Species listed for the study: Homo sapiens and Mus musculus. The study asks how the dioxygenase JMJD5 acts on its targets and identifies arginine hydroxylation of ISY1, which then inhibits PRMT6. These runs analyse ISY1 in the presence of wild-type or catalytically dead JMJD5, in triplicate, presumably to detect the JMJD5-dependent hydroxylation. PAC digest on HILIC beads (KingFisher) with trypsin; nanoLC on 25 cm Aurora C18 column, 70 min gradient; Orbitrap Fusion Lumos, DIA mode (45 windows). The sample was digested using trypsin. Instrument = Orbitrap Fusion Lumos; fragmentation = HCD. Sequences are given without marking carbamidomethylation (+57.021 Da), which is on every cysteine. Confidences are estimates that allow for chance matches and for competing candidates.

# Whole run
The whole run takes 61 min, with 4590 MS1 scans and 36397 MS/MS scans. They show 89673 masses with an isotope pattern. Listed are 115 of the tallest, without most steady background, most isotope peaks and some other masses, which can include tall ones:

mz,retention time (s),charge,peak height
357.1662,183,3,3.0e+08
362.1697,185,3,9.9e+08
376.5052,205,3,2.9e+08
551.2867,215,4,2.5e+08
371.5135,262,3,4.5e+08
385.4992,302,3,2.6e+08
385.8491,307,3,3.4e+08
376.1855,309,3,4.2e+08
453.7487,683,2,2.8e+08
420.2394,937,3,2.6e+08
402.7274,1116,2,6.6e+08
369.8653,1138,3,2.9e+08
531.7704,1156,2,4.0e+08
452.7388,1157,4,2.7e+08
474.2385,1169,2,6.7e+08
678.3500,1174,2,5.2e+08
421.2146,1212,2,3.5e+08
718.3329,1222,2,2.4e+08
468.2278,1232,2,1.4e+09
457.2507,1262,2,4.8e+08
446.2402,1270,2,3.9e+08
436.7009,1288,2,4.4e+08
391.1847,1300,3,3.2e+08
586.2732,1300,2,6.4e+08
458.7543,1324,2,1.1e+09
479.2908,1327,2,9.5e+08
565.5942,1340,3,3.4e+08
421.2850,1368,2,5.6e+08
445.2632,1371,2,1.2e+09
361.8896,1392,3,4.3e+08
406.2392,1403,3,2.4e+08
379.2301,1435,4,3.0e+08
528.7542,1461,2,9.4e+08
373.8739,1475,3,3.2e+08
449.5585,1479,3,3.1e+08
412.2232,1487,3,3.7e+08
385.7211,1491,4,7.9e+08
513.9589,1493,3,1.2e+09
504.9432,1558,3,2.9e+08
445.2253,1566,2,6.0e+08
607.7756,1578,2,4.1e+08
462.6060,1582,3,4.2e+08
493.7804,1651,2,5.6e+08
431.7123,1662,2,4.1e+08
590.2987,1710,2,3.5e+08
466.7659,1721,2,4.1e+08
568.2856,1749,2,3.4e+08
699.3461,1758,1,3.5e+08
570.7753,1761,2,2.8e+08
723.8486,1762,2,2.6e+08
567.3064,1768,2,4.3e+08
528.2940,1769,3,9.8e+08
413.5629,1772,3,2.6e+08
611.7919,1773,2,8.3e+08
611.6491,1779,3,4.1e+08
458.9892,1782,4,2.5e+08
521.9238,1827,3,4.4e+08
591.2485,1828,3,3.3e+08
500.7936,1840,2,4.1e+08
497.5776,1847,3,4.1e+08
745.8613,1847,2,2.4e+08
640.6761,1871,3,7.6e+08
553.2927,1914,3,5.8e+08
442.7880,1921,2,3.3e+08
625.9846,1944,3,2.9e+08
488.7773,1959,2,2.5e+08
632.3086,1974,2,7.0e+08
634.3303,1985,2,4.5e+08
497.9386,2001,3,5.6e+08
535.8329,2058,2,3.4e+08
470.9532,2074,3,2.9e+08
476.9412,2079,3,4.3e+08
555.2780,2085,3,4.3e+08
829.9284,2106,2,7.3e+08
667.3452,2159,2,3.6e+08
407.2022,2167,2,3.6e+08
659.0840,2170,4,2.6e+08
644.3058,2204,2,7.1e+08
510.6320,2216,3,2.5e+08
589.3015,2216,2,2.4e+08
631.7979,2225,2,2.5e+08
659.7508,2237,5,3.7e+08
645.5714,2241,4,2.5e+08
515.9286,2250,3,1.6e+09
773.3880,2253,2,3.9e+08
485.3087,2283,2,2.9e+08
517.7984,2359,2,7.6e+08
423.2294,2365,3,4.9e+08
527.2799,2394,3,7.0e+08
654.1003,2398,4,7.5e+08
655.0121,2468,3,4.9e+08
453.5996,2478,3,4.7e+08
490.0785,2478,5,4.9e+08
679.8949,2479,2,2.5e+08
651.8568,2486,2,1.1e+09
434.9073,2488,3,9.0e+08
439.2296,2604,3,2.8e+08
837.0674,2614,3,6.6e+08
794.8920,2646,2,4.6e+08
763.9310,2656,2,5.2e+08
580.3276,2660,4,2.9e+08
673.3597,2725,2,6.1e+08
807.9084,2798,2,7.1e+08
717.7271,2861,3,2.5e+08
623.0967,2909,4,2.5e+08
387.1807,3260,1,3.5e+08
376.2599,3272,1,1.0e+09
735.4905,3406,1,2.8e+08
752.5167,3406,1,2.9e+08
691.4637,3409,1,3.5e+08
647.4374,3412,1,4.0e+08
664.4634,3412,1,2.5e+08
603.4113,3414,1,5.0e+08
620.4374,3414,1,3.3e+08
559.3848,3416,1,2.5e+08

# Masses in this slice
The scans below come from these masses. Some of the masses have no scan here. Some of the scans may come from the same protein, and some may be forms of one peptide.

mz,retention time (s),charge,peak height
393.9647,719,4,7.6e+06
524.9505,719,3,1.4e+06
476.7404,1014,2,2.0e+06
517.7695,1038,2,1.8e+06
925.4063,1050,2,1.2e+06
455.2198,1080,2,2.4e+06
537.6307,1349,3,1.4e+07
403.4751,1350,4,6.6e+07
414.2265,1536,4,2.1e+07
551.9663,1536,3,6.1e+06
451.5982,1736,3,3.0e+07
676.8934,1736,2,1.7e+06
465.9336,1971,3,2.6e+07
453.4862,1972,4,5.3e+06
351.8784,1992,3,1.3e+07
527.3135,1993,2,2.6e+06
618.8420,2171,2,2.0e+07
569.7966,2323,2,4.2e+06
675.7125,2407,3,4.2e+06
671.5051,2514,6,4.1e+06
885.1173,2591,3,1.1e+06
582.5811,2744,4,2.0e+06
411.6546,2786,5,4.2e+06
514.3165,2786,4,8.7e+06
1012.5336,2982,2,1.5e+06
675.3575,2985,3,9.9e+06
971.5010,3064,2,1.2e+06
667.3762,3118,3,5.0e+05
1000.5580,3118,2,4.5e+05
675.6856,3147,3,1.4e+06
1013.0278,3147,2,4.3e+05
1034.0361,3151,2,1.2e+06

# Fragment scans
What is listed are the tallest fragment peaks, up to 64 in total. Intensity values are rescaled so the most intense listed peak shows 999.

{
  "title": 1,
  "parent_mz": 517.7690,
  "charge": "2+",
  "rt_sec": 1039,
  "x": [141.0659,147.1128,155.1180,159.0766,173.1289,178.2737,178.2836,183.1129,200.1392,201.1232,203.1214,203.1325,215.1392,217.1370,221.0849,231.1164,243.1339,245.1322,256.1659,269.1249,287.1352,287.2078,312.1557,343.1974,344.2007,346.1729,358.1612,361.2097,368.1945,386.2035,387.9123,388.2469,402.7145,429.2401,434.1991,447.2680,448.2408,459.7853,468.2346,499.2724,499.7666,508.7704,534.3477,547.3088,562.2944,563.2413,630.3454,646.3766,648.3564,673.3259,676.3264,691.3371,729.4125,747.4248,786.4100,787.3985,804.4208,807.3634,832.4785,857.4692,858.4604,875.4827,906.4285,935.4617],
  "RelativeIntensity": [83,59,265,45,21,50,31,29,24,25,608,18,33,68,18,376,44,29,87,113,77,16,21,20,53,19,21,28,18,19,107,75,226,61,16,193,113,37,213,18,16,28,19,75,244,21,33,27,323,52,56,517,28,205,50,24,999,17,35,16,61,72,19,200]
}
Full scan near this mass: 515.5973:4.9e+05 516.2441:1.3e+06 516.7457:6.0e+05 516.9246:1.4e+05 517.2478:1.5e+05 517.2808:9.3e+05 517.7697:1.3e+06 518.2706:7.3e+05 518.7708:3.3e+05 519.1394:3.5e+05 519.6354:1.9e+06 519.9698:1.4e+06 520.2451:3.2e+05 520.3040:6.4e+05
Candidates:
* VMLEDGRSK (firm, 99%)
Protein: Polyadenylate-binding protein 4 (PABPC4, Q13310)
What each peak is:
- y1, 147.1128
- a2, 203.1214
- internal LE-CO, 215.1392
- internal ML-CO, 217.1370
- b2, 231.1164
- internal LE, 243.1339
- internal ML, 245.1322
- b3, 344.2007
- y6++, 346.1729
- internal LED, 358.1612
- y7++, 402.7145
- y4, 447.2680
- y8++, 468.2346
- y5, 562.2944
- y6-H2O, 673.3259
- y6, 691.3371
- y7-H2O, 786.4100
- y7-NH3, 787.3985
- y7, 804.4208
- y8, 935.4617

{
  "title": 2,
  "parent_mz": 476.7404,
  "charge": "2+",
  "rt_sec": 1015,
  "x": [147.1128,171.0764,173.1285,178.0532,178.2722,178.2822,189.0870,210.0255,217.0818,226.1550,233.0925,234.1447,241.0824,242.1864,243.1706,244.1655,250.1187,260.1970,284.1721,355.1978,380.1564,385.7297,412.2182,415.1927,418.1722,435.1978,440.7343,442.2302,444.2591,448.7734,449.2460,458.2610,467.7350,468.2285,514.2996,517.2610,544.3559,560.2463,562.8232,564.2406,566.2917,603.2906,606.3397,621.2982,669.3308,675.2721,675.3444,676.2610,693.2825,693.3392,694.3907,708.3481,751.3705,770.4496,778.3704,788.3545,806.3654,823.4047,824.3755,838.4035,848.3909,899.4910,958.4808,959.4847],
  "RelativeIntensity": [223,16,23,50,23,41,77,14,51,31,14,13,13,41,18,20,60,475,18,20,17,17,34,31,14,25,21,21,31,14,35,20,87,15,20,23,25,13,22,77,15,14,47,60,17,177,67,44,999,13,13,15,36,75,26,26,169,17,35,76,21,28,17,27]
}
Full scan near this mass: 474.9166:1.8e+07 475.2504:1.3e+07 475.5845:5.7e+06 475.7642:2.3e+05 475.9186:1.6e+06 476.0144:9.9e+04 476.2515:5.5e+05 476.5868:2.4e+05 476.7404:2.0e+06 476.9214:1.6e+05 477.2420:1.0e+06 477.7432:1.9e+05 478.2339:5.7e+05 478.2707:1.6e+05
Candidates:
* EERYDLK (firm, 98%)
Protein: ATP-dependent RNA helicase DHX30 (DHX30, Q7L2E3)
What each peak is:
- y1, 147.1128
- b2-H2O, 241.0824
- y2-H2O, 242.1864
- y2-NH3, 243.1706
- y2, 260.1970
- y6++, 412.2182
- b3, 415.1927
- internal RYD, 435.1978
- prec-H2O++, 467.7350
- prec-NH3++, 468.2285
- b4-H2O, 560.2463
- internal ERYD, 564.2406
- b5-H2O, 675.2721
- b5-NH3, 676.2610
- b5, 693.2825
- y5, 694.3907
- a6, 778.3704
- b6-H2O, 788.3545
- b6, 806.3654

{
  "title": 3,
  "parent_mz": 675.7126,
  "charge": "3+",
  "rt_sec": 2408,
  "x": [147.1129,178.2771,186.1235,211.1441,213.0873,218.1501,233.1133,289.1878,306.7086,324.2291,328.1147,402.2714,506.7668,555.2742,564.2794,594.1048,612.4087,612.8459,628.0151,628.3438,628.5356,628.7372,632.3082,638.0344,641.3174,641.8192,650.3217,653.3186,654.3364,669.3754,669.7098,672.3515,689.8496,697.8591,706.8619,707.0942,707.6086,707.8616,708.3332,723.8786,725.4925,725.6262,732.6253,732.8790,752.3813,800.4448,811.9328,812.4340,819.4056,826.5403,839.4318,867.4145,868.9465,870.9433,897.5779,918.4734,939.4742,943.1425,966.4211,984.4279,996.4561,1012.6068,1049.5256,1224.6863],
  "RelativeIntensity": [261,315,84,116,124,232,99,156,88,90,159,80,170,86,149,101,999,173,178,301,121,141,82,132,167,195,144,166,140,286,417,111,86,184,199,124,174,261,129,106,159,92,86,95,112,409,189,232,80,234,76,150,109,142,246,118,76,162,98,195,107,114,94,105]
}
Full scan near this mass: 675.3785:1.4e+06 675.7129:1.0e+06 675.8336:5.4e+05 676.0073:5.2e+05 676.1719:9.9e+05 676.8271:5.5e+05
Candidates:
* ECIRLKPDDATIPLLAAK isolated at M+1 (firm, 99%)
Protein: Tetratricopeptide repeat protein 7B (TTC7B, Q86TV6)
What each peak is:
- y1, 147.1129
- internal IP, 211.1441
- internal PD, 213.0873
- y2, 218.1501
- y3, 289.1878
- y6++, 306.7086
- internal IPL, 324.2291
- internal PDD, 328.1147
- y4, 402.2714
- b8++, 506.7668
- b9-H2O++, 555.2742
- b9++, 564.2794
- y6, 612.4087
- y12++, 612.8459
- b11-H2O++, 641.3174
- b11-H2O++ isotope, 641.8192
- b11++, 650.3217
- b5-H2O, 654.3364
- prec-H2O+++, 669.3754
- prec-NH3+++, 669.7098
- b5, 672.3515
- b12-H2O++, 697.8591
- b12++, 706.8619
- y7, 725.4925
- b6, 800.4448
- b14++, 811.9328
- b14++ isotope, 812.4340
- y8, 826.5403
- y9, 897.5779
- y10, 1012.6068
- y12, 1224.6863

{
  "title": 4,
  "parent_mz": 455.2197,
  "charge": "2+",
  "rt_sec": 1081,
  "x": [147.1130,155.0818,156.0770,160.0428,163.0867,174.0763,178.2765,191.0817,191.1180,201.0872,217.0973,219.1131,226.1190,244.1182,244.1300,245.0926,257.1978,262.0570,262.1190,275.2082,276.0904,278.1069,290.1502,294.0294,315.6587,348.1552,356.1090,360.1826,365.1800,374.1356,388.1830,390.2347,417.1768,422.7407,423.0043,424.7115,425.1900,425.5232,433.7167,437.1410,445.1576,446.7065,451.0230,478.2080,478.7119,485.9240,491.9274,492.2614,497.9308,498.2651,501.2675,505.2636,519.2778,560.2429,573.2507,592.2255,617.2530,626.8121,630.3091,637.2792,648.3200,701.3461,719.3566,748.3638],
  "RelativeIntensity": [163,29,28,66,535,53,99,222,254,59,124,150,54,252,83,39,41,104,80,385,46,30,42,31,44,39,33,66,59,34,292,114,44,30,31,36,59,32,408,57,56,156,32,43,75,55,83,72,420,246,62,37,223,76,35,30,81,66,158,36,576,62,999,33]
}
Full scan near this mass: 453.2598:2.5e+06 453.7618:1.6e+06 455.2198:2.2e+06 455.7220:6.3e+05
Candidates: unassigned

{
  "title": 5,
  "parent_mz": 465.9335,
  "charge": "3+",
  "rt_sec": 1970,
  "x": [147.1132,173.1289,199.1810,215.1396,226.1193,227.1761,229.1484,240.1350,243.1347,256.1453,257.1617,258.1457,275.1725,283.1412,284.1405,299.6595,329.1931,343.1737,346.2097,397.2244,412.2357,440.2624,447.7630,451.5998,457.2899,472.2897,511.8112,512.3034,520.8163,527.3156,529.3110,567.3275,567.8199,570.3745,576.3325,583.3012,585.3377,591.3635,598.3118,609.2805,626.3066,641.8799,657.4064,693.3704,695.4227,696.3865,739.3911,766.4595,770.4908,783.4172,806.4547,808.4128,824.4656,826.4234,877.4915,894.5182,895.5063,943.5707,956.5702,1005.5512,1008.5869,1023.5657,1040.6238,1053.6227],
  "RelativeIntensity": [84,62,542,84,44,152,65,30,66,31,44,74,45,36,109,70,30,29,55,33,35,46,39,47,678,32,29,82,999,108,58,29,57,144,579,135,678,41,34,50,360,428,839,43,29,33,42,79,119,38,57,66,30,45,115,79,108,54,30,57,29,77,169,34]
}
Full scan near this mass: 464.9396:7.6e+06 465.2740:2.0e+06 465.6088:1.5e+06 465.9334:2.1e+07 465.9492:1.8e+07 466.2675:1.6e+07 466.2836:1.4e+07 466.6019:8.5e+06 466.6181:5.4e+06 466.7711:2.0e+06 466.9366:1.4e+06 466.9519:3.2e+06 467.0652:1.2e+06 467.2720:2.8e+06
Candidates:
* (carb)-GNKPWISLPRGK (fair, 75%)
Protein: Small ribosomal subunit protein eS4, X isoform (RPS4X, P62701) (or a close relative), if the peptide is right
What each peak is:
- y1, 147.1132
- y4++, 229.1484
- b3, 343.1737
- internal PWI, 397.2244
- internal KPW, 412.2357
- y4-NH3, 440.2624
- y4, 457.2899
- y9++, 527.3156
- y5, 570.3745
- y10++, 591.3635
- a5, 598.3118
- b5-NH3, 609.2805
- b5, 626.3066
- y6, 657.4064
- b6, 739.3911
- y7, 770.4908
- b7-H2O, 808.4128
- b7, 826.4234
- y8, 956.5702
- y9, 1053.6227

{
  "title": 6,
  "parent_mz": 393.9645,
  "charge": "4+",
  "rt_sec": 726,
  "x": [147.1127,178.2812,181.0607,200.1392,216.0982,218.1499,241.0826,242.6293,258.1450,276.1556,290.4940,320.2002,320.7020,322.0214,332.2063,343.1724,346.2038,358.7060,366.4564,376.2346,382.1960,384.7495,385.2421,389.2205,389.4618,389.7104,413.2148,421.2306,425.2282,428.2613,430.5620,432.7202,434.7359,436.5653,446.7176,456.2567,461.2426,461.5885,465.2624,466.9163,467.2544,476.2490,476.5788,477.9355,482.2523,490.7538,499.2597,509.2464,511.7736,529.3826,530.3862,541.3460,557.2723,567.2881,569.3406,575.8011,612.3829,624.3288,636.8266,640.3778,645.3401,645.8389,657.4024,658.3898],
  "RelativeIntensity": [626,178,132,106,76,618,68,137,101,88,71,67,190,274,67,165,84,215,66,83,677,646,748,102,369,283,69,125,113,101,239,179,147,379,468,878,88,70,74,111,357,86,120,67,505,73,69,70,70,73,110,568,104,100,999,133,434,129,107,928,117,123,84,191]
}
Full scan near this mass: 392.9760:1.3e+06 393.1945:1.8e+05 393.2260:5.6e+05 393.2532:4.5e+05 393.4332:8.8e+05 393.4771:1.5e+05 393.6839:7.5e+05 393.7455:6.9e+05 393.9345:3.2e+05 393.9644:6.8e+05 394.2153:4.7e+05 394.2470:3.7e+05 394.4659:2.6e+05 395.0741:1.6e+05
Candidates:
* RFTRSDELQRHK (good, 90%)
Protein: Transcription factor Sp1 (SP1, P08047)
What each peak is:
- y1, 147.1127
- y4-NH3++, 276.1556
- b6++, 382.1960
- prec-H2O++++, 389.4618
- prec-NH3++++, 389.7104
- b10+++, 430.5620
- b7++, 446.7176
- b11+++, 476.2490
- b11+++ isotope, 476.5788
- b9++, 567.2881
- b10-NH3++, 636.8266
- b10++, 645.3401
- b10++ isotope, 645.8389

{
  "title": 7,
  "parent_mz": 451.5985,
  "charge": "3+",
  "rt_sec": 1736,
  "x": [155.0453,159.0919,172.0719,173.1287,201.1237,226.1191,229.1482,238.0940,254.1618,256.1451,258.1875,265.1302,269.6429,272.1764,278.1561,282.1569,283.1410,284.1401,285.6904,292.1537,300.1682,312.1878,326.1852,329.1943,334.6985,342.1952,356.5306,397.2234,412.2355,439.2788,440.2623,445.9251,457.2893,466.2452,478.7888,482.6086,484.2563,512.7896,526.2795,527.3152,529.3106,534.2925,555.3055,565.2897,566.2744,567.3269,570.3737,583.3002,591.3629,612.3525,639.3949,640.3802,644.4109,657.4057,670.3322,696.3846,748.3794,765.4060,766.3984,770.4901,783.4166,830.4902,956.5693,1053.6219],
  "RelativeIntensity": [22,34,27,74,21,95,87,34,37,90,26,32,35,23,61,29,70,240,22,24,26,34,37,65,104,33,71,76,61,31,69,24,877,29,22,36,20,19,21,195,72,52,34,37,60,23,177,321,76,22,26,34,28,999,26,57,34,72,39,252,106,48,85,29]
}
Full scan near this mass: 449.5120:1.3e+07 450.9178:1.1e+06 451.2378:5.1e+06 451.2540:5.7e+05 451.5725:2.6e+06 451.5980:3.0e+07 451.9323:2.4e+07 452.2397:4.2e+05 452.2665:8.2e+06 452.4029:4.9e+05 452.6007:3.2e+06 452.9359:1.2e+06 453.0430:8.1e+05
Candidates:
* GNKPWISLPRGK (firm, 99%)
Protein: Small ribosomal subunit protein eS4, X isoform (RPS4X, P62701) (or a close relative)
What each peak is:
- b2-NH3, 155.0453
- imm W, 159.0919
- b2, 172.0719
- internal IS-CO, 173.1287
- internal IS, 201.1237
- y4++, 229.1482
- internal PR, 254.1618
- internal PW-CO, 256.1451
- b3-H2O, 282.1569
- b3-NH3, 283.1410
- internal PW, 284.1401
- y5++, 285.6904
- b5++, 292.1537
- b3, 300.1682
- b4, 397.2234
- internal KPW, 412.2355
- y4-H2O, 439.2788
- y4-NH3, 440.2623
- prec-NH3+++, 445.9251
- y4, 457.2893
- y8++, 478.7888
- internal PWIS, 484.2563
- internal NKPW, 526.2795
- y9++, 527.3152
- a5, 555.3055
- b5-H2O, 565.2897
- b5-NH3, 566.2744
- y5, 570.3737
- b5, 583.3002
- y10++, 591.3629
- y6-H2O, 639.3949
- y6-NH3, 640.3802
- y6, 657.4057
- b6, 696.3846
- b7-H2O, 765.4060
- y7, 770.4901
- b7, 783.4166
- y8, 956.5693
- y9, 1053.6219

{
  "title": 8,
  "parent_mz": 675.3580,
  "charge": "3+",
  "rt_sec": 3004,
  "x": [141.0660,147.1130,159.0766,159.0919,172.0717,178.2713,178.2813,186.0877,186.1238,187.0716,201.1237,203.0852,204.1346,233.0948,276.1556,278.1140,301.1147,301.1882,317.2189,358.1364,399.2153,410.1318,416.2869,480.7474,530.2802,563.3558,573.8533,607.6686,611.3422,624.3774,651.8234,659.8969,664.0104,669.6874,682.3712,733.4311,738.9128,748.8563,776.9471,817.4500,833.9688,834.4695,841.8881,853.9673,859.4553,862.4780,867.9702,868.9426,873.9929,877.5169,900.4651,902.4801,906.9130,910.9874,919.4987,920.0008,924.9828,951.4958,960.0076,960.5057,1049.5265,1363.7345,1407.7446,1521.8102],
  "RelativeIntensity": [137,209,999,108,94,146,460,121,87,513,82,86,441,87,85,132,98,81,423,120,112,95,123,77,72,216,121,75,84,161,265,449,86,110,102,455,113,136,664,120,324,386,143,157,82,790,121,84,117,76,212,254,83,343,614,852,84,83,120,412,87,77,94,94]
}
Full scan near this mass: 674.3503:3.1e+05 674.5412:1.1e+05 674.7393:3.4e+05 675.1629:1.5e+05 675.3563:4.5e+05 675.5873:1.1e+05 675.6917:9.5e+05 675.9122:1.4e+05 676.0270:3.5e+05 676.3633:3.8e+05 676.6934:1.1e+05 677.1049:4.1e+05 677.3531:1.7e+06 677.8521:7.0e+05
Candidates:
* DANGNSFATRLSNIFVIGK (firm, 99%)
Protein: Small ribosomal subunit protein eS4, X isoform (RPS4X, P62701)
What each peak is:
- y1, 147.1130
- a2, 159.0766
- internal NG, 172.0717
- internal AN, 186.0877
- y2-H2O, 186.1238
- b2, 187.0716
- internal LS, 201.1237
- y2, 204.1346
- b3, 301.1147
- y3, 317.2189
- b4, 358.1364
- y4, 416.2869
- y5, 563.3558
- y10++, 573.8533
- y11++, 624.3774
- y12++, 659.8969
- prec-NH3+++, 669.6874
- y13++, 733.4311
- y14++, 776.9471
- y15++, 833.9688
- y15++ isotope, 834.4695
- y16-NH3++, 853.9673
- y16++, 862.4780
- y8, 877.5169
- y17-NH3++, 910.9874
- y17++, 919.4987
- y17++ isotope, 920.0008

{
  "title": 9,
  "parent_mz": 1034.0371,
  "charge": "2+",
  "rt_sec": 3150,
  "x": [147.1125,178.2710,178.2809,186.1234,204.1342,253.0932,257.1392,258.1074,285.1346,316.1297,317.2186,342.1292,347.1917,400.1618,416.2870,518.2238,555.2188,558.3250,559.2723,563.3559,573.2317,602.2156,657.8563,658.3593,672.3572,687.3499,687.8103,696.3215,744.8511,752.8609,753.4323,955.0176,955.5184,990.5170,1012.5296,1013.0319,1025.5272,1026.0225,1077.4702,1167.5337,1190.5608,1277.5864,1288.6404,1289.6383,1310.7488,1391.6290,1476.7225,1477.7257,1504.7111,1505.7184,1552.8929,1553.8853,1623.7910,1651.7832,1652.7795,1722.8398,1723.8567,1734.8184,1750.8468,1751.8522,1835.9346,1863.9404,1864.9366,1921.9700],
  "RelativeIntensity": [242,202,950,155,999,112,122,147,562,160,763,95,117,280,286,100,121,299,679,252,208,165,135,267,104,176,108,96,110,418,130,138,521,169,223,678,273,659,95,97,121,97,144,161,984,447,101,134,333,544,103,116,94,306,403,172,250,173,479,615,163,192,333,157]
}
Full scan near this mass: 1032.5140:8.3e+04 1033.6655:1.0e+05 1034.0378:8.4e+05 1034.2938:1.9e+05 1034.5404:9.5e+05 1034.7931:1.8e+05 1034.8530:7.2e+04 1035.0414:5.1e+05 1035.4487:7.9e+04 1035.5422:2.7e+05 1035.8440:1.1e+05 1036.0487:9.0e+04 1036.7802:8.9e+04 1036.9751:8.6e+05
Candidates:
* (carb)-DANGNSFATRLSNIFVIGK (speculative, 35%)
Protein: Small ribosomal subunit protein eS4, X isoform (RPS4X, P62701), if the peptide is right
What each peak is:
- y1, 147.1125
- y2-H2O, 186.1234
- y2, 204.1342
- y3, 317.2186
- y4, 416.2870
- y5, 563.3559
- b6, 602.2156
- b13-NH3++, 687.8103
- b13++, 696.3215
- b14++, 752.8609
- y18++, 955.0176
- prec-NH3++, 1025.5272
- prec-NH3++ isotope, 1026.0225
- b10, 1077.4702
- b11, 1190.5608
- b12, 1277.5864
- b13, 1391.6290
- a14, 1476.7225
- a14 isotope, 1477.7257
- b14, 1504.7111
- b14 isotope, 1505.7184
- y14, 1552.8929
- y14 isotope, 1553.8853
- a15, 1623.7910
- b15, 1651.7832
- b15 isotope, 1652.7795
- b16, 1750.8468
- b16 isotope, 1751.8522
- a17, 1835.9346
- b17, 1863.9404
- b17 isotope, 1864.9366

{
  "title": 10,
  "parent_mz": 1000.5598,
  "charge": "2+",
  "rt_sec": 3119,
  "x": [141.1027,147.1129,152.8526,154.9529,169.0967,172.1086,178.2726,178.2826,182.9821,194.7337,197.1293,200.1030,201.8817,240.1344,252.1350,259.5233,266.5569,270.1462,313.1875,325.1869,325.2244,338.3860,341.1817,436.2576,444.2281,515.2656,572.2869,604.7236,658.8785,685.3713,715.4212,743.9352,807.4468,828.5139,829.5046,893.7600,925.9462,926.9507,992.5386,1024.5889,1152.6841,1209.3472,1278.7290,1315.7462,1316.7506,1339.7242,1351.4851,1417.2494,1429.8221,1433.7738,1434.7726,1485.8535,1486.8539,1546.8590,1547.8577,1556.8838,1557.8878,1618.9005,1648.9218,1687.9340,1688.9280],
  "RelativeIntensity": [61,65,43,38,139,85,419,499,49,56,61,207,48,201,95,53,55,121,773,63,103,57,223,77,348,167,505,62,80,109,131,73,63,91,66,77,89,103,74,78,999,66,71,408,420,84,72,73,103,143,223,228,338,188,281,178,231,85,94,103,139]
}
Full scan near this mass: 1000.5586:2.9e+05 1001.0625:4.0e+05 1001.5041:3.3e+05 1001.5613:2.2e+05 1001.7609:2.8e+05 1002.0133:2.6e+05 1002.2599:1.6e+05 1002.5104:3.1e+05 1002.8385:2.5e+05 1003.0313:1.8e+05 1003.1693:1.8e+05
Candidates:
* (carb)-GVLMAGLYPNLIQVRQGK (good, 90%)
Protein: ATP-dependent RNA helicase DHX30 (DHX30, Q7L2E3)
What each peak is:
- y1, 147.1129
- a2, 172.1086
- b2, 200.1030
- b3, 313.1875
- internal PNL, 325.1869
- b4, 444.2281
- b5, 515.2656
- b6, 572.2869
- b7, 685.3713
- y6, 715.4212
- y7, 828.5139
- y10, 1152.6841
- y11, 1315.7462
- y11 isotope, 1316.7506
- y13, 1485.8535
- y13 isotope, 1486.8539
- y14, 1556.8838
- y14 isotope, 1557.8878
- y15, 1687.9340
- y15 isotope, 1688.9280

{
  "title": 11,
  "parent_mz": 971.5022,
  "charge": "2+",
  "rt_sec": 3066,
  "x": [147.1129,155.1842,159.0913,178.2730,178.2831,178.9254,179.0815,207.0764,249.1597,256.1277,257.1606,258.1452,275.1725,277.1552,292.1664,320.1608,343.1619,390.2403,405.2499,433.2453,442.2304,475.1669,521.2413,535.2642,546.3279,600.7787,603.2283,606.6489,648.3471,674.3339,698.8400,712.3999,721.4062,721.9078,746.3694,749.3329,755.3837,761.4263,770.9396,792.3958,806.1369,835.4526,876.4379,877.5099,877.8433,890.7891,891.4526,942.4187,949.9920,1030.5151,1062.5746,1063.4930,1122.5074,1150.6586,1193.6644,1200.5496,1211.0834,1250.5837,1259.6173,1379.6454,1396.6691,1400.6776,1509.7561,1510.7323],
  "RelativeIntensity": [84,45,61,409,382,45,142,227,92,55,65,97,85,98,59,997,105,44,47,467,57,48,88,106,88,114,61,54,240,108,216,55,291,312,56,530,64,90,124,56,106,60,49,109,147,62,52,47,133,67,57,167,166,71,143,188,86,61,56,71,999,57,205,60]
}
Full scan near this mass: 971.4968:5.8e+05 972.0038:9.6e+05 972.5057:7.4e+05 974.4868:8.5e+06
Candidates:
* (carb)-YLILPVHSNIPMMDQK (good, 90%)
Protein: ATP-dependent RNA helicase DHX30 (DHX30, Q7L2E3)
What each peak is:
- y1, 147.1129
- a1, 179.0815
- b1, 207.0764
- y2-H2O, 257.1606
- y2-NH3, 258.1452
- y2, 275.1725
- a2, 292.1664
- b2, 320.1608
- a3, 405.2499
- b3, 433.2453
- internal PMMD, 475.1669
- y4, 521.2413
- internal PVHSN, 535.2642
- b4, 546.3279
- y10++, 600.7787
- internal PMMDQ, 603.2283
- internal PVHSNI, 648.3471
- y12++, 698.8400
- y13-H2O++, 746.3694
- y6, 749.3329
- y13++, 755.3837
- b9-H2O, 1062.5746
- y9, 1063.4930
- b10, 1193.6644
- y10, 1200.5496
- y12-NH3, 1379.6454
- y12, 1396.6691
- y13, 1509.7561

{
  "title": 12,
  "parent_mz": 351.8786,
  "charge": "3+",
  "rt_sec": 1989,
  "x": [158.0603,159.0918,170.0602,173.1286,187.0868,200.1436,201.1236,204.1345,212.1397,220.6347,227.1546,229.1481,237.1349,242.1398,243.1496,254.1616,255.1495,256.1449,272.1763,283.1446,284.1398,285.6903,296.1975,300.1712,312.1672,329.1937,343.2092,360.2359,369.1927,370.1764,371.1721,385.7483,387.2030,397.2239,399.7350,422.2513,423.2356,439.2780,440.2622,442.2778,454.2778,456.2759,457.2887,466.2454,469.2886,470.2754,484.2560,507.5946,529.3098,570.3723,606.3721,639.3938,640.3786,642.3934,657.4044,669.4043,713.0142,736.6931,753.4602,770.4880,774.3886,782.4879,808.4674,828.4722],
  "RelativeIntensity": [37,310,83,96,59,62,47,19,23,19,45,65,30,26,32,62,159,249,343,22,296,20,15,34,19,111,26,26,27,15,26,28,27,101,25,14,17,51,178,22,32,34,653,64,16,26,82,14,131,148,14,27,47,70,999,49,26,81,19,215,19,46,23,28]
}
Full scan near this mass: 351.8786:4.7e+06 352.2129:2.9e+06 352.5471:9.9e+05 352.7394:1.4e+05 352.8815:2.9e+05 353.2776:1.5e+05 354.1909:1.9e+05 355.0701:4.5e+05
Relative to scan 7, the neutral mass is about 299.16 Da lighter. Shared peaks include scan 7's y4, y4++, y5, y5++, y6 and y7. Shifted by that mass: scan 7's b5 to 284.1398 (b2 here), b6 to 397.2239 (b3 here), b7 to 484.2560 (b4 here).
Candidates:
* PWISLPRGK (firm, 99%)
Protein: Small ribosomal subunit protein eS4, X isoform (RPS4X, P62701) (or a close relative)
What each peak is:
- imm W, 159.0918
- internal IS-CO, 173.1286
- internal IS, 201.1236
- y2, 204.1345
- y4-NH3++, 220.6347
- y4++, 229.1481
- internal PR, 254.1616
- a2, 256.1449
- internal WI-CO, 272.1763
- b2, 284.1398
- y5++, 285.6903
- internal WI, 300.1712
- y3-NH3, 343.2092
- y3, 360.2359
- internal WIS-H2O, 369.1927
- y7++, 385.7483
- internal WIS, 387.2030
- b3, 397.2239
- y4-H2O, 439.2780
- y4-NH3, 440.2622
- internal SLPR, 454.2778
- y4, 457.2887
- b4-H2O, 466.2454
- y8-NH3++, 470.2754
- b4, 484.2560
- y5, 570.3723
- y6-H2O, 639.3938
- y6-NH3, 640.3786
- y6, 657.4044
- y7-NH3, 753.4602
- y7, 770.4880

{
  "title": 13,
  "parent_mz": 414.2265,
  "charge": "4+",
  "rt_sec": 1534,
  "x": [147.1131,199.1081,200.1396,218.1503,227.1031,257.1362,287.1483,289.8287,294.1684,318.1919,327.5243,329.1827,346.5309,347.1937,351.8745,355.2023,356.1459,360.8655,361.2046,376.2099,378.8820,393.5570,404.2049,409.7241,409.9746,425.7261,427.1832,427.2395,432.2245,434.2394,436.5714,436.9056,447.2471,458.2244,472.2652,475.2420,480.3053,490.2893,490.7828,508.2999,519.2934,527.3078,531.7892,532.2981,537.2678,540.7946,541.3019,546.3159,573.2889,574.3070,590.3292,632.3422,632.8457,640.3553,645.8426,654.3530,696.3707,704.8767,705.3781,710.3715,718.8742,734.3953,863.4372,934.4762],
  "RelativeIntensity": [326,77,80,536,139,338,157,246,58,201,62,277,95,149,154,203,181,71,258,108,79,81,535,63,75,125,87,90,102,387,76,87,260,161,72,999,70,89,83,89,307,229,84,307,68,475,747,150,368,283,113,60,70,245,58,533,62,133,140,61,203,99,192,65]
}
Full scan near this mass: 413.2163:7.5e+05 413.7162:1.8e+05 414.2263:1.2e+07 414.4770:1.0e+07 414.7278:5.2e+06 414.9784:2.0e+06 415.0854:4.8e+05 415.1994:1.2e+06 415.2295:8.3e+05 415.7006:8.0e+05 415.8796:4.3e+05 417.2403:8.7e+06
Candidates:
* (carb)-GRFAVHRITPEEAK (good, 85%)
Protein: Small ribosomal subunit protein eS4, X isoform (RPS4X, P62701)
What each peak is:
- y1, 147.1131
- internal TP, 199.1081
- y2-H2O, 200.1396
- y2, 218.1503
- internal PE, 227.1031
- b2, 257.1362
- y5++, 287.1483
- b7+++, 289.8287
- internal HR, 294.1684
- b8+++, 327.5243
- y3-H2O, 329.1827
- y3, 347.1937
- internal PEE, 356.1459
- y9+++, 360.8655
- b9+++, 361.2046
- a3, 376.2099
- b10+++, 393.5570
- b3, 404.2049
- prec-H2O++++, 409.7241
- prec-NH3++++, 409.9746
- b7-NH3++, 425.7261
- internal PEEA, 427.1832
- b7++, 434.2394
- b11+++, 436.5714
- b11+++ isotope, 436.9056
- a4, 447.2471
- y4-H2O, 458.2244
- y8++, 472.2652
- b4, 475.2420
- b8++, 490.7828
- internal HRIT, 508.2999
- y9-H2O++, 531.7892
- b9-H2O++, 532.2981
- y9++, 540.7946
- b9++, 541.3019
- a5, 546.3159
- y5, 573.2889
- b5, 574.3070
- y10++, 590.3292
- b11-NH3++, 645.8426
- b11++, 654.3530
- b12++, 718.8742

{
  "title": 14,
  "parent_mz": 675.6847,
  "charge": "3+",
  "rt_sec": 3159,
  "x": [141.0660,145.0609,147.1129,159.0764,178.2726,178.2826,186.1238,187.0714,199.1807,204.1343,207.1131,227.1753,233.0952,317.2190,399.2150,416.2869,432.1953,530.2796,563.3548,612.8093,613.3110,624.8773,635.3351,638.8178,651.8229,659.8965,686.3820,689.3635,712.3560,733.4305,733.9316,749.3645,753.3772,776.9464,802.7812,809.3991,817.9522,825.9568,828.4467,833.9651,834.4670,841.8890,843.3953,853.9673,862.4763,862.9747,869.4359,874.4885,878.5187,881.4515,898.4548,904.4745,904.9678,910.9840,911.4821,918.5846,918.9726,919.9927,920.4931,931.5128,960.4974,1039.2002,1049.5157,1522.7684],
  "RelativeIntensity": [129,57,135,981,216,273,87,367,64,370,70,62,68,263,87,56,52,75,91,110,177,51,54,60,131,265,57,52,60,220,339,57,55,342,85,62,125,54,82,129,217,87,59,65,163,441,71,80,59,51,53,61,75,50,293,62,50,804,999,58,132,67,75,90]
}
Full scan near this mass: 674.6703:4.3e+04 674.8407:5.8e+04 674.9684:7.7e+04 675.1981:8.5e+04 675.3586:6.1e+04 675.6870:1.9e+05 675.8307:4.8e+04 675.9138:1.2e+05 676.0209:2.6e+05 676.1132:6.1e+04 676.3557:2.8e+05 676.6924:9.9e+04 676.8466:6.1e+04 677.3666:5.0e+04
Relative to scan 8, the neutral mass is about 0.98 Da heavier. The peaks in common include scan 8's y3, y4, y5, y12++, y13++, y14++, y15++ and y16++. Moved by the same mass, divided by the ion's charge: that scan's y17++ to 919.9927.
Candidates:
* DAN(deam)GNSFATRLSNIFVIGK (good, 85%)
* DANGN(deam)SFATRLSNIFVIGK (speculative, 10%)
Too few site-determining ions to place the modification firmly.
Protein: Small ribosomal subunit protein eS4, X isoform (RPS4X, P62701)
What each peak is under the best match:
- y1, 147.1129
- a2, 159.0764
- y2-H2O, 186.1238
- b2, 187.0714
- y2, 204.1343
- y3, 317.2190
- y4, 416.2869
- y5, 563.3548
- y12++, 659.8965
- y13++, 733.4305
- y13++ isotope, 733.9316
- y14++, 776.9464
- y15++, 833.9651
- y15++ isotope, 834.4670
- y16-NH3++, 853.9673
- y16++, 862.4763
- y17-H2O++, 910.9840
- y17-NH3++, 911.4821
- y17++, 919.9927
- y17++ isotope, 920.4931

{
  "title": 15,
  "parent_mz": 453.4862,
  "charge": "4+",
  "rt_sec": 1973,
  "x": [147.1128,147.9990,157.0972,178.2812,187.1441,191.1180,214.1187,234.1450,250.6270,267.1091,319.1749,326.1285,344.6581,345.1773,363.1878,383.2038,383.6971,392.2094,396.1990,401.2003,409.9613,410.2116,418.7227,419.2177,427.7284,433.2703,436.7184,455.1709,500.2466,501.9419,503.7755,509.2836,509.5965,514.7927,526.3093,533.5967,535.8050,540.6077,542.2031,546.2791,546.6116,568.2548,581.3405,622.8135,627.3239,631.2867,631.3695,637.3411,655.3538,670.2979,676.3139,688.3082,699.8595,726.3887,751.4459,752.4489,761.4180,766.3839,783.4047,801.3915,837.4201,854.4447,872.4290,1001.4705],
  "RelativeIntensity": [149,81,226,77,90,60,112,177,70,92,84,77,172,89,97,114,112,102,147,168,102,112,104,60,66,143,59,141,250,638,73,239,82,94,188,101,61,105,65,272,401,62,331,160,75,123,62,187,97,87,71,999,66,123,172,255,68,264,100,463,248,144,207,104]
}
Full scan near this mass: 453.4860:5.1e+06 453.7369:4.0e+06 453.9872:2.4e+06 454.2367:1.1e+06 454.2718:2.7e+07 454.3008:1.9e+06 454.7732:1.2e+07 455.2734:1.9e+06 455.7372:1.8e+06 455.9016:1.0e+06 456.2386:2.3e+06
Candidates:
* GVQQRLQEALGMHESK (firm, 99%)
Protein: ATP-dependent RNA helicase DHX30 (DHX30, Q7L2E3)
What each peak is:
- y1, 147.1128
- b2, 157.0972
- y2, 234.1450
- y4++, 250.6270
- internal GMH, 326.1285
- y6++, 344.6581
- y3-H2O, 345.1773
- y3, 363.1878
- y7++, 401.2003
- y8++, 436.7184
- internal GMHE, 455.1709
- y4, 500.2466
- y13+++, 509.5965
- internal QQRL, 526.3093
- y5, 631.2867
- y6-H2O, 670.2979
- y6, 688.3082
- y12++, 699.8595
- y7, 801.3915
- y8, 872.4290
- y9, 1001.4705

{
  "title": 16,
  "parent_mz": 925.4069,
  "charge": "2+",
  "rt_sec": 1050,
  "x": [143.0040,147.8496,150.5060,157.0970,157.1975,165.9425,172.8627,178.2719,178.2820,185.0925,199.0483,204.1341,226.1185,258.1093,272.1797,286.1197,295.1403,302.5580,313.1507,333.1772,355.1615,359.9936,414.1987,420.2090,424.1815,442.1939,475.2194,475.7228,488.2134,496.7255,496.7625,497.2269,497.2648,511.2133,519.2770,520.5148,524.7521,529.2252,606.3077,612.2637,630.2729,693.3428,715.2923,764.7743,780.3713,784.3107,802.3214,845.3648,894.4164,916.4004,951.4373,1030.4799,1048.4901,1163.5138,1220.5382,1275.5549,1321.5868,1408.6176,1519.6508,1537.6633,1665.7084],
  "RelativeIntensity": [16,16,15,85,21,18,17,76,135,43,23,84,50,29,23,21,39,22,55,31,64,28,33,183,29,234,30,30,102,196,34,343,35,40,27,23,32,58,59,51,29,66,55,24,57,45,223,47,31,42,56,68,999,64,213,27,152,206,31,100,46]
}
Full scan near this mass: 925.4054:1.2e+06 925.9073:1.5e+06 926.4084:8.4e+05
Candidates:
* SPQESTGDPGNSSSVSEGK (firm, 99%)
Protein: Zinc finger transcription factor Trps1 (TRPS1, Q9UHF7)
What each peak is:
- a2, 157.0970
- b2, 185.0925
- y2, 204.1341
- internal PQ, 226.1185
- internal QE, 258.1093
- b3-H2O, 295.1403
- b3, 313.1507
- y3, 333.1772
- internal PQE, 355.1615
- a4, 414.1987
- y4, 420.2090
- b4-H2O, 424.1815
- b4, 442.1939
- b5-H2O, 511.2133
- y5, 519.2770
- y11++, 524.7521
- b5, 529.2252
- y6, 606.3077
- b6-H2O, 612.2637
- b6, 630.2729
- y7, 693.3428
- y8, 780.3713
- b8-H2O, 784.3107
- b8, 802.3214
- y9, 894.4164
- prec-H2O++, 916.4004
- y10, 951.4373
- y11-H2O, 1030.4799
- y11, 1048.4901
- y12, 1163.5138
- y13, 1220.5382
- y14, 1321.5868
- y15, 1408.6176
- y16-H2O, 1519.6508
- y16, 1537.6633
- y17, 1665.7084

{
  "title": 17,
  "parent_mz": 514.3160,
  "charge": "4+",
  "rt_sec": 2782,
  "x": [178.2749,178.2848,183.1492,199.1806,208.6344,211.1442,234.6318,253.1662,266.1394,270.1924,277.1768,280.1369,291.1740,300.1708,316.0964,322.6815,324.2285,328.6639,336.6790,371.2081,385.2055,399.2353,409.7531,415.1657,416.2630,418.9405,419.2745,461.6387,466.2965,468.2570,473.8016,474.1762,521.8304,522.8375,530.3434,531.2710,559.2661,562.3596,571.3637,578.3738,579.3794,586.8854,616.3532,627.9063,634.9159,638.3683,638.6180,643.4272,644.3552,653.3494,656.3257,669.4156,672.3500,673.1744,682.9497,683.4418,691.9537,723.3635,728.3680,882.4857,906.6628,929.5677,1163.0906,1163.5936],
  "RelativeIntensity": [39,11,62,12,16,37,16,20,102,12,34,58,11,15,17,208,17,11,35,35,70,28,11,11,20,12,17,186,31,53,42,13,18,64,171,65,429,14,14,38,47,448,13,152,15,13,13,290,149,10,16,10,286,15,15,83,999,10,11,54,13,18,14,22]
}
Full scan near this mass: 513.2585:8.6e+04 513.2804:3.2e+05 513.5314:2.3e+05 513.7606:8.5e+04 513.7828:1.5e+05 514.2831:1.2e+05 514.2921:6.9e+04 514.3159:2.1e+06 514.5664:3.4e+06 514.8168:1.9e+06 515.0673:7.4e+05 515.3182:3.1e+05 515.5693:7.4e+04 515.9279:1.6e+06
Candidates:
* LRECLPLIIFLRNRLK (firm, 99%)
Protein: Small ribosomal subunit protein eS4, X isoform (RPS4X, P62701)
What each peak is:
- internal LP-CO, 183.1492
- internal LP, 211.1442
- b2-NH3, 253.1662
- b2, 270.1924
- b4++, 280.1369
- internal LPL, 324.2285
- b5++, 336.6790
- b6++, 385.2055
- b3, 399.2353
- y11+++, 461.6387
- y7++, 473.8016
- y8-NH3++, 521.8304
- y4, 530.3434
- a4, 531.2710
- b4, 559.2661
- y9-NH3++, 578.3738
- y9++, 586.8854
- y10-NH3++, 634.9159
- y10++, 643.4272
- a5, 644.3552
- y5-NH3, 669.4156
- b5, 672.3500
- y11-NH3++, 683.4418
- y11++, 691.9537
- b7, 882.4857
- y7-NH3, 929.5677

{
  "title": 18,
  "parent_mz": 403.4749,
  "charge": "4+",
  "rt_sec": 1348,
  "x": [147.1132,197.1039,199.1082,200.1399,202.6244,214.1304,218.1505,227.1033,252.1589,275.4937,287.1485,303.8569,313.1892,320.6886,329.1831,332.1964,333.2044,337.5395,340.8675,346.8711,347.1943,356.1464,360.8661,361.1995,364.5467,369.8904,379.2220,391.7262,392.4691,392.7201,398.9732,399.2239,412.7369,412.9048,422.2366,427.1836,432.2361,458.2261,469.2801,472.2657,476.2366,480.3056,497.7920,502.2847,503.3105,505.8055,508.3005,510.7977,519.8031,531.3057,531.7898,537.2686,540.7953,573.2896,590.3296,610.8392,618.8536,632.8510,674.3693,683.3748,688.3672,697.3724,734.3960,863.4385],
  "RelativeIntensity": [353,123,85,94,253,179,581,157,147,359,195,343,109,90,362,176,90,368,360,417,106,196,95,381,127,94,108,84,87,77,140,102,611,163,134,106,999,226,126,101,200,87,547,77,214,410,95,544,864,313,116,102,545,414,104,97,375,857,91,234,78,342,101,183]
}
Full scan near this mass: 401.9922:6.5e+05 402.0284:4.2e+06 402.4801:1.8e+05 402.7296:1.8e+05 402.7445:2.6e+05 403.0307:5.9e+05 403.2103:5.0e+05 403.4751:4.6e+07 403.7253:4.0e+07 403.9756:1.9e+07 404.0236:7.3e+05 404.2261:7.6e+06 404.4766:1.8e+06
Relative to scan 13, the neutral mass is about 43.01 Da lighter. The peaks in common include that scan's y2, y3, y5, y5++, y8++, y9++, y9+++ and y10++. Moved by the same mass, divided by the ion's charge: that scan's b2 to 214.1304, b3 to 361.1995, b4 to 432.2361, b5 to 531.3057, b7++ to 412.7369.
Candidates:
* GRFAVHRITPEEAK (firm, 99%)
Protein: Small ribosomal subunit protein eS4, X isoform (RPS4X, P62701)
What each peak is:
- y1, 147.1132
- b2-NH3, 197.1039
- internal TP, 199.1082
- y2-H2O, 200.1399
- b2, 214.1304
- y2, 218.1505
- internal PE, 227.1033
- b7+++, 275.4937
- y5++, 287.1485
- b8+++, 313.1892
- y3-H2O, 329.1831
- a3, 333.2044
- b9+++, 346.8711
- y3, 347.1943
- internal PEE, 356.1464
- y9+++, 360.8661
- b3, 361.1995
- b10+++, 379.2220
- prec-H2O++++, 398.9732
- prec-H2O++++ isotope, 399.2239
- b7++, 412.7369
- b11+++, 422.2366
- internal PEEA, 427.1836
- b4, 432.2361
- y4-H2O, 458.2261
- b8++, 469.2801
- y8++, 472.2657
- y4, 476.2366
- a5, 503.3105
- internal HRIT, 508.3005
- b9-H2O++, 510.7977
- b9++, 519.8031
- b5, 531.3057
- y9-H2O++, 531.7898
- y9++, 540.7953
- y5, 573.2896
- y10++, 590.3296
- b11++, 632.8510
- b12-H2O++, 688.3672
- b12++, 697.3724

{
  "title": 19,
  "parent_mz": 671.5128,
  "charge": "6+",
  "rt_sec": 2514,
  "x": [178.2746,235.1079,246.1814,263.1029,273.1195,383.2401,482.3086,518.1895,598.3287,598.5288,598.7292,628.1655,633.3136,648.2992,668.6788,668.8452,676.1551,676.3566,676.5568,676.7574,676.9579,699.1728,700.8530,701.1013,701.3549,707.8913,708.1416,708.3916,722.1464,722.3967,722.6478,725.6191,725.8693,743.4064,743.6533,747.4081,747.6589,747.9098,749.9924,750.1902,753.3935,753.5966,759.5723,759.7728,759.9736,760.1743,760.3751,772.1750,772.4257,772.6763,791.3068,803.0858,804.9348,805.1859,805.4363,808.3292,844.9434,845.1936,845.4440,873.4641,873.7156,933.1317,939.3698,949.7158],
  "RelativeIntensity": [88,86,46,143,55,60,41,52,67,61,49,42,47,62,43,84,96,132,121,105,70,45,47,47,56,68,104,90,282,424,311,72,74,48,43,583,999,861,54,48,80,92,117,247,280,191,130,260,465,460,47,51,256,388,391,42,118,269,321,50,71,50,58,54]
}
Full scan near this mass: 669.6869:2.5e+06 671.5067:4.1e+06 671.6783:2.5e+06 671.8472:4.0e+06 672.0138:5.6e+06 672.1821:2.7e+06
Candidates:
* FDTGNLCMVTGGANLGRIGVITNRERHPGSFDVVHVK (tentative, 60%)
Protein: Small ribosomal subunit protein eS4, X isoform (RPS4X, P62701), if the peptide is right
What each peak is:
- a2, 235.1079
- y2, 246.1814
- b2, 263.1029
- y3, 383.2401
- y4, 482.3086
- b5-NH3, 518.1895
- b6, 648.2992
- prec-NH3^6, 668.6788
- prec-NH3^6 isotope, 668.8452
- b7-NH3, 791.3068
- b7, 808.3292
- b8, 939.3698

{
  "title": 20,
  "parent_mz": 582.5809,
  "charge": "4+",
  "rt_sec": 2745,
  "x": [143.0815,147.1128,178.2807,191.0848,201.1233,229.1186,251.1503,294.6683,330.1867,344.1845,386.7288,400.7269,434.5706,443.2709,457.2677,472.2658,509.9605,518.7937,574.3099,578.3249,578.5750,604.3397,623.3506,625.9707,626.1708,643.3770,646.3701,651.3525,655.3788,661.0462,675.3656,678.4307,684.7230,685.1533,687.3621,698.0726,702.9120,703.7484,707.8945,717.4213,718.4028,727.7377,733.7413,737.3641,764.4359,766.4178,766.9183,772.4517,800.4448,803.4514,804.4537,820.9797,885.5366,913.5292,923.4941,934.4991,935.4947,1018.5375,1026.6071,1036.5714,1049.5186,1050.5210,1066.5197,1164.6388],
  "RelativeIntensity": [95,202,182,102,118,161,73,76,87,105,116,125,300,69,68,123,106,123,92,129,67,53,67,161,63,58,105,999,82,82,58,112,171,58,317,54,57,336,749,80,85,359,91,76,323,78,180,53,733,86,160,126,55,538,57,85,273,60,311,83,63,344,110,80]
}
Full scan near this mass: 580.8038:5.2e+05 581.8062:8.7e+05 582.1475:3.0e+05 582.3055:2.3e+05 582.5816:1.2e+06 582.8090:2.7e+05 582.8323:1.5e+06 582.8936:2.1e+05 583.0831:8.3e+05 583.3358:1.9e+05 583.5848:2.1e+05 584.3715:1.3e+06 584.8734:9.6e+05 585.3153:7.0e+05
Candidates:
* SMQRLALILHQLGRYSLAEK (firm, 99%)
Protein: Tetratricopeptide repeat protein 7B (TTC7B, Q86TV6)
What each peak is:
- y1, 147.1128
- a2, 191.0848
- internal SL, 201.1233
- internal LH, 251.1503
- b6++, 344.1845
- b7++, 400.7269
- y11+++, 434.5706
- b8++, 457.2677
- y12+++, 472.2658
- y13+++, 509.9605
- y9++, 518.7937
- y10-NH3++, 574.3099
- prec-NH3++++, 578.3249
- prec-NH3++++ isotope, 578.5750
- b16+++, 623.3506
- b11++, 646.3701
- y11++, 651.3525
- b17+++, 661.0462
- b18+++, 684.7230
- b6, 687.3621
- b12++, 702.9120
- y18+++, 703.7484
- y12++, 707.8945
- b19+++, 727.7377
- y13++, 764.4359
- a7, 772.4517
- b7, 800.4448
- y14++, 820.9797
- a8, 885.5366
- b8, 913.5292
- y8, 923.4941
- b9, 1026.6071
- y9, 1036.5714
- y10, 1164.6388

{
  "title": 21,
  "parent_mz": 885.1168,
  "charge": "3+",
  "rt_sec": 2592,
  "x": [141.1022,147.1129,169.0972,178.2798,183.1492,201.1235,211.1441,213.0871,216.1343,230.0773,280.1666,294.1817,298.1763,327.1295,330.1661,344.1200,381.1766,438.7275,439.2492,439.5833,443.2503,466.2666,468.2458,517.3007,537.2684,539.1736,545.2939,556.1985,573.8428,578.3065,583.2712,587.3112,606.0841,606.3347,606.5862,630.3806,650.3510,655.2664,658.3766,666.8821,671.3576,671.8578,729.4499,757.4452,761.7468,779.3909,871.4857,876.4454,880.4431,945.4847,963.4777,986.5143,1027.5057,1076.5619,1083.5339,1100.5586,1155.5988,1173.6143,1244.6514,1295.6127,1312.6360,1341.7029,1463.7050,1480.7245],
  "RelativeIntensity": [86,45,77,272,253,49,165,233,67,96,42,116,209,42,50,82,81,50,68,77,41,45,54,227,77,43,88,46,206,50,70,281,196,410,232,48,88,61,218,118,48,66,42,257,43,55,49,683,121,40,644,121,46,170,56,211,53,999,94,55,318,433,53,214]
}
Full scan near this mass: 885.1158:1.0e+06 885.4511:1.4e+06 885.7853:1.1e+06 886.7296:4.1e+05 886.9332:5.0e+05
Candidates:
* SKTDLLVNDNPDPAPLSPELQDFK (firm, 99%)
Protein: Zinc finger transcription factor Trps1 (TRPS1, Q9UHF7)
What each peak is:
- internal PA-CO, 141.1022
- y1, 147.1129
- internal PA, 169.0972
- internal PL-CO, 183.1492
- internal LS, 201.1235
- internal PL, 211.1441
- internal PD, 213.0871
- b2, 216.1343
- internal ND, 230.0773
- internal PLS-H2O, 280.1666
- y2, 294.1817
- internal PLS, 298.1763
- internal DNP, 327.1295
- internal TDL, 330.1661
- internal NDN, 344.1200
- internal PDPA, 381.1766
- y7++, 438.7275
- internal TDLL, 443.2503
- internal PAPLS, 466.2666
- internal PELQ, 468.2458
- a5, 517.3007
- y4, 537.2684
- b5, 545.2939
- y10-H2O++, 578.3065
- internal PELQD, 583.2712
- y10++, 587.3112
- a6, 630.3806
- y5, 650.3510
- b6, 658.3766
- y12++, 671.3576
- y12++ isotope, 671.8578
- a7, 729.4499
- b7, 757.4452
- y6, 779.3909
- b8, 871.4857
- y7, 876.4454
- b17-H2O++, 880.4431
- y8, 963.4777
- b9, 986.5143
- y9, 1076.5619
- b10-NH3, 1083.5339
- b10, 1100.5586
- y10-H2O, 1155.5988
- y10, 1173.6143
- y11, 1244.6514
- b12-NH3, 1295.6127
- b12, 1312.6360
- y12, 1341.7029
- b14-NH3, 1463.7050
- b14, 1480.7245

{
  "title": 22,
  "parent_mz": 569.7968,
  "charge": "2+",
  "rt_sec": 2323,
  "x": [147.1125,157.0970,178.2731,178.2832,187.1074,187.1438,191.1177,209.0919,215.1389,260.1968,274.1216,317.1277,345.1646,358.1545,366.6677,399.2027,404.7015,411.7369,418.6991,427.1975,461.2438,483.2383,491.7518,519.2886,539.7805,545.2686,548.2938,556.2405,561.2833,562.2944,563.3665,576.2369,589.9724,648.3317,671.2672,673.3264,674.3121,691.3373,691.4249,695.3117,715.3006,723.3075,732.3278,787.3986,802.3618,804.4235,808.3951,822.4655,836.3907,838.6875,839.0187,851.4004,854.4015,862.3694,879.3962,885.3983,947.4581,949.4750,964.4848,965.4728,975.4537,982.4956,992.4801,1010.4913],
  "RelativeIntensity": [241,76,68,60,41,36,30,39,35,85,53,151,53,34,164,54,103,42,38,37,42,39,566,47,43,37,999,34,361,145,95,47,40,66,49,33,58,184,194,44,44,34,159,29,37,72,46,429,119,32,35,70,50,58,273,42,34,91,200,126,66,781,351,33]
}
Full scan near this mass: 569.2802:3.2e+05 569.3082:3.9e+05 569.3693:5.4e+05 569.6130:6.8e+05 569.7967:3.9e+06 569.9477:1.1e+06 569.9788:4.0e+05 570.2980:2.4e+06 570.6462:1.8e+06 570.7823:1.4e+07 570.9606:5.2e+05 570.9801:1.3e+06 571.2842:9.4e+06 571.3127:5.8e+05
Candidates:
* (carb)-ICMQRFIK (good, 90%)
Protein: Small ribosomal subunit protein eS4, X isoform (RPS4X, P62701) (or a close relative)
What each peak is:
- y1, 147.1125
- b1, 157.0970
- y2, 260.1968
- b2, 317.1277
- b5-NH3++, 358.1545
- b5++, 366.6677
- y6++, 411.7369
- y7-NH3++, 483.2383
- y7++, 491.7518
- prec-NH3++, 561.2833
- y4, 563.3665
- internal CMQR, 576.2369
- y5, 691.4249
- b5-NH3, 715.3006
- b5, 732.3278
- y6, 822.4655
- a6, 851.4004
- b6-NH3, 862.3694
- b6, 879.3962
- a7, 964.4848
- y7-NH3, 965.4728
- b7-NH3, 975.4537
- y7, 982.4956
- b7, 992.4801

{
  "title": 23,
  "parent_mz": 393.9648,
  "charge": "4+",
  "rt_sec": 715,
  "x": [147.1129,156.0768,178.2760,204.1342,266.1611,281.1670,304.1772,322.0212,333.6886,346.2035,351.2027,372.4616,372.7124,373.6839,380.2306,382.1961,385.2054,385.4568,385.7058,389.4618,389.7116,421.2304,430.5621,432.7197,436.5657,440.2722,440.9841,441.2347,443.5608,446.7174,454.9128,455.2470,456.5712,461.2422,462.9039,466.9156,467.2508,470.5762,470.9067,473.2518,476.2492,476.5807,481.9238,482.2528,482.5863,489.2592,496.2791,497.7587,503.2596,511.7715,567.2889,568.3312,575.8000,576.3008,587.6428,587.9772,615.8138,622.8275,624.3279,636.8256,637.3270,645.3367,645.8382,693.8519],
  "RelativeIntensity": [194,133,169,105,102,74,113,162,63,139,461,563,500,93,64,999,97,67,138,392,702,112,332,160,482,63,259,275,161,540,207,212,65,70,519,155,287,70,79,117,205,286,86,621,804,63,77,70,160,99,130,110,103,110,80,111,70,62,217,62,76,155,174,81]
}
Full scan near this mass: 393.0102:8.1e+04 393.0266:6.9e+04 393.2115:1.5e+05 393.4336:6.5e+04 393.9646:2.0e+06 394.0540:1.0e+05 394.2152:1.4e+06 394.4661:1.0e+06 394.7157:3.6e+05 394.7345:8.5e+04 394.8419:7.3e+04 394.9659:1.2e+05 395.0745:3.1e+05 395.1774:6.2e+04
The same precursor as scan 6 and at about the same time. Recurring here: that scan's b6++, b7++, b9++, b10++, b10+++, b11+++ and y1.
Candidates:
* RFTRSDELQRHK (firm, 99%)
Protein: Transcription factor Sp1 (SP1, P08047)
What each peak is:
- y1, 147.1129
- y2-H2O, 266.1611
- b4++, 281.1670
- b2, 304.1772
- b6-NH3++, 373.6839
- b6++, 382.1961
- prec-H2O++++, 389.4618
- prec-NH3++++, 389.7116
- b10+++, 430.5621
- y3, 440.2722
- b7++, 446.7174
- b11+++, 476.2492
- b11+++ isotope, 476.5807
- y8-H2O++, 497.7587
- b8++, 503.2596
- b9++, 567.2889
- y4, 568.3312
- y9-NH3++, 576.3008
- b10-NH3++, 636.8256
- b10-NH3++ isotope, 637.3270
- b10++, 645.3367
- b10++ isotope, 645.8382

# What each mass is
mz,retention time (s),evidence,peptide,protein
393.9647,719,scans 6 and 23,RFTRSDELQRHK,SP1
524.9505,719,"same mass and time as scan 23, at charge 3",RFTRSDELQRHK,SP1
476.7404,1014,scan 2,EERYDLK,DHX30
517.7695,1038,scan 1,VMLEDGRSK,PABPC4
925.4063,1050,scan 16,SPQESTGDPGNSSSVSEGK,TRPS1
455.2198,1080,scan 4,unlabelled,-
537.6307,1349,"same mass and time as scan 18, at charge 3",GRFAVHRITPEEAK,RPS4X
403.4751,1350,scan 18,GRFAVHRITPEEAK,RPS4X
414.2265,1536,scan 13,(carb)-GRFAVHRITPEEAK,RPS4X
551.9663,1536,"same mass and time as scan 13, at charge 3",(carb)-GRFAVHRITPEEAK,RPS4X
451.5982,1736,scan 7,GNKPWISLPRGK,RPS4X (or a close relative)
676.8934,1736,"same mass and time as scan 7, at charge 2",GNKPWISLPRGK,RPS4X (or a close relative)
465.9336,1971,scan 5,(carb)-GNKPWISLPRGK (uncertain),"RPS4X (or a close relative), if the peptide is right"
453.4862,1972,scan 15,GVQQRLQEALGMHESK,DHX30
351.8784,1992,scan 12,PWISLPRGK,RPS4X (or a close relative)
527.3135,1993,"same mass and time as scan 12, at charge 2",PWISLPRGK,RPS4X (or a close relative)
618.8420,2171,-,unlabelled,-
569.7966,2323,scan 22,(carb)-ICMQRFIK,RPS4X (or a close relative)
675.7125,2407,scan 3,ECIRLKPDDATIPLLAAK isolated at M+1,TTC7B
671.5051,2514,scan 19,FDTGNLCMVTGGANLGRIGVITNRERHPGSFDVVHVK (uncertain),"RPS4X, if the peptide is right"
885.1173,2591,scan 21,SKTDLLVNDNPDPAPLSPELQDFK,TRPS1
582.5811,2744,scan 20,SMQRLALILHQLGRYSLAEK,TTC7B
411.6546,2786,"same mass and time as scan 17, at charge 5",LRECLPLIIFLRNRLK,RPS4X
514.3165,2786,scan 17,LRECLPLIIFLRNRLK,RPS4X
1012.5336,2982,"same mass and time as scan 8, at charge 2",DANGNSFATRLSNIFVIGK,RPS4X
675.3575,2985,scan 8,DANGNSFATRLSNIFVIGK,RPS4X
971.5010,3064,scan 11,(carb)-YLILPVHSNIPMMDQK,DHX30
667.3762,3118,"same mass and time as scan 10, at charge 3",(carb)-GVLMAGLYPNLIQVRQGK,DHX30
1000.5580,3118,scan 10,(carb)-GVLMAGLYPNLIQVRQGK,DHX30
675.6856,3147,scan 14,DAN(deam)GNSFATRLSNIFVIGK (site uncertain),RPS4X
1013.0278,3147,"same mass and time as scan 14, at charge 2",DAN(deam)GNSFATRLSNIFVIGK (site uncertain),RPS4X
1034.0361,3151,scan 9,(carb)-DANGNSFATRLSNIFVIGK (only a guess),"RPS4X, if the peptide is right"

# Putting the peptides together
- Scans 2, 10, 11 and 15: 4 peptides of ATP-dependent RNA helicase DHX30 (DHX30, Q7L2E3). These scans cover residues 683-714, 754-760 and 1017-1034 of its 1194 residues.
- Scans 3 and 20: 2 peptides of Tetratricopeptide repeat protein 7B (TTC7B, Q86TV6). These scans cover residues 422-439 and 766-785 of its 843 residues.
- Scans 7, 8, 12, 13, 14, 17, 18 and 22: 6 peptides of Small ribosomal subunit protein eS4, X isoform (RPS4X, P62701). These scans cover residues 38-53, 64-71, 107-120 and 212-242 of its 263 residues. 3 of the peptides could also come from a close relative. Scans 5, 9 and 19 may belong here too.
- Scans 16 and 21: 2 peptides of Zinc finger transcription factor Trps1 (TRPS1, Q9UHF7). These scans cover residues 200-223 and 1041-1059 of its 1281 residues.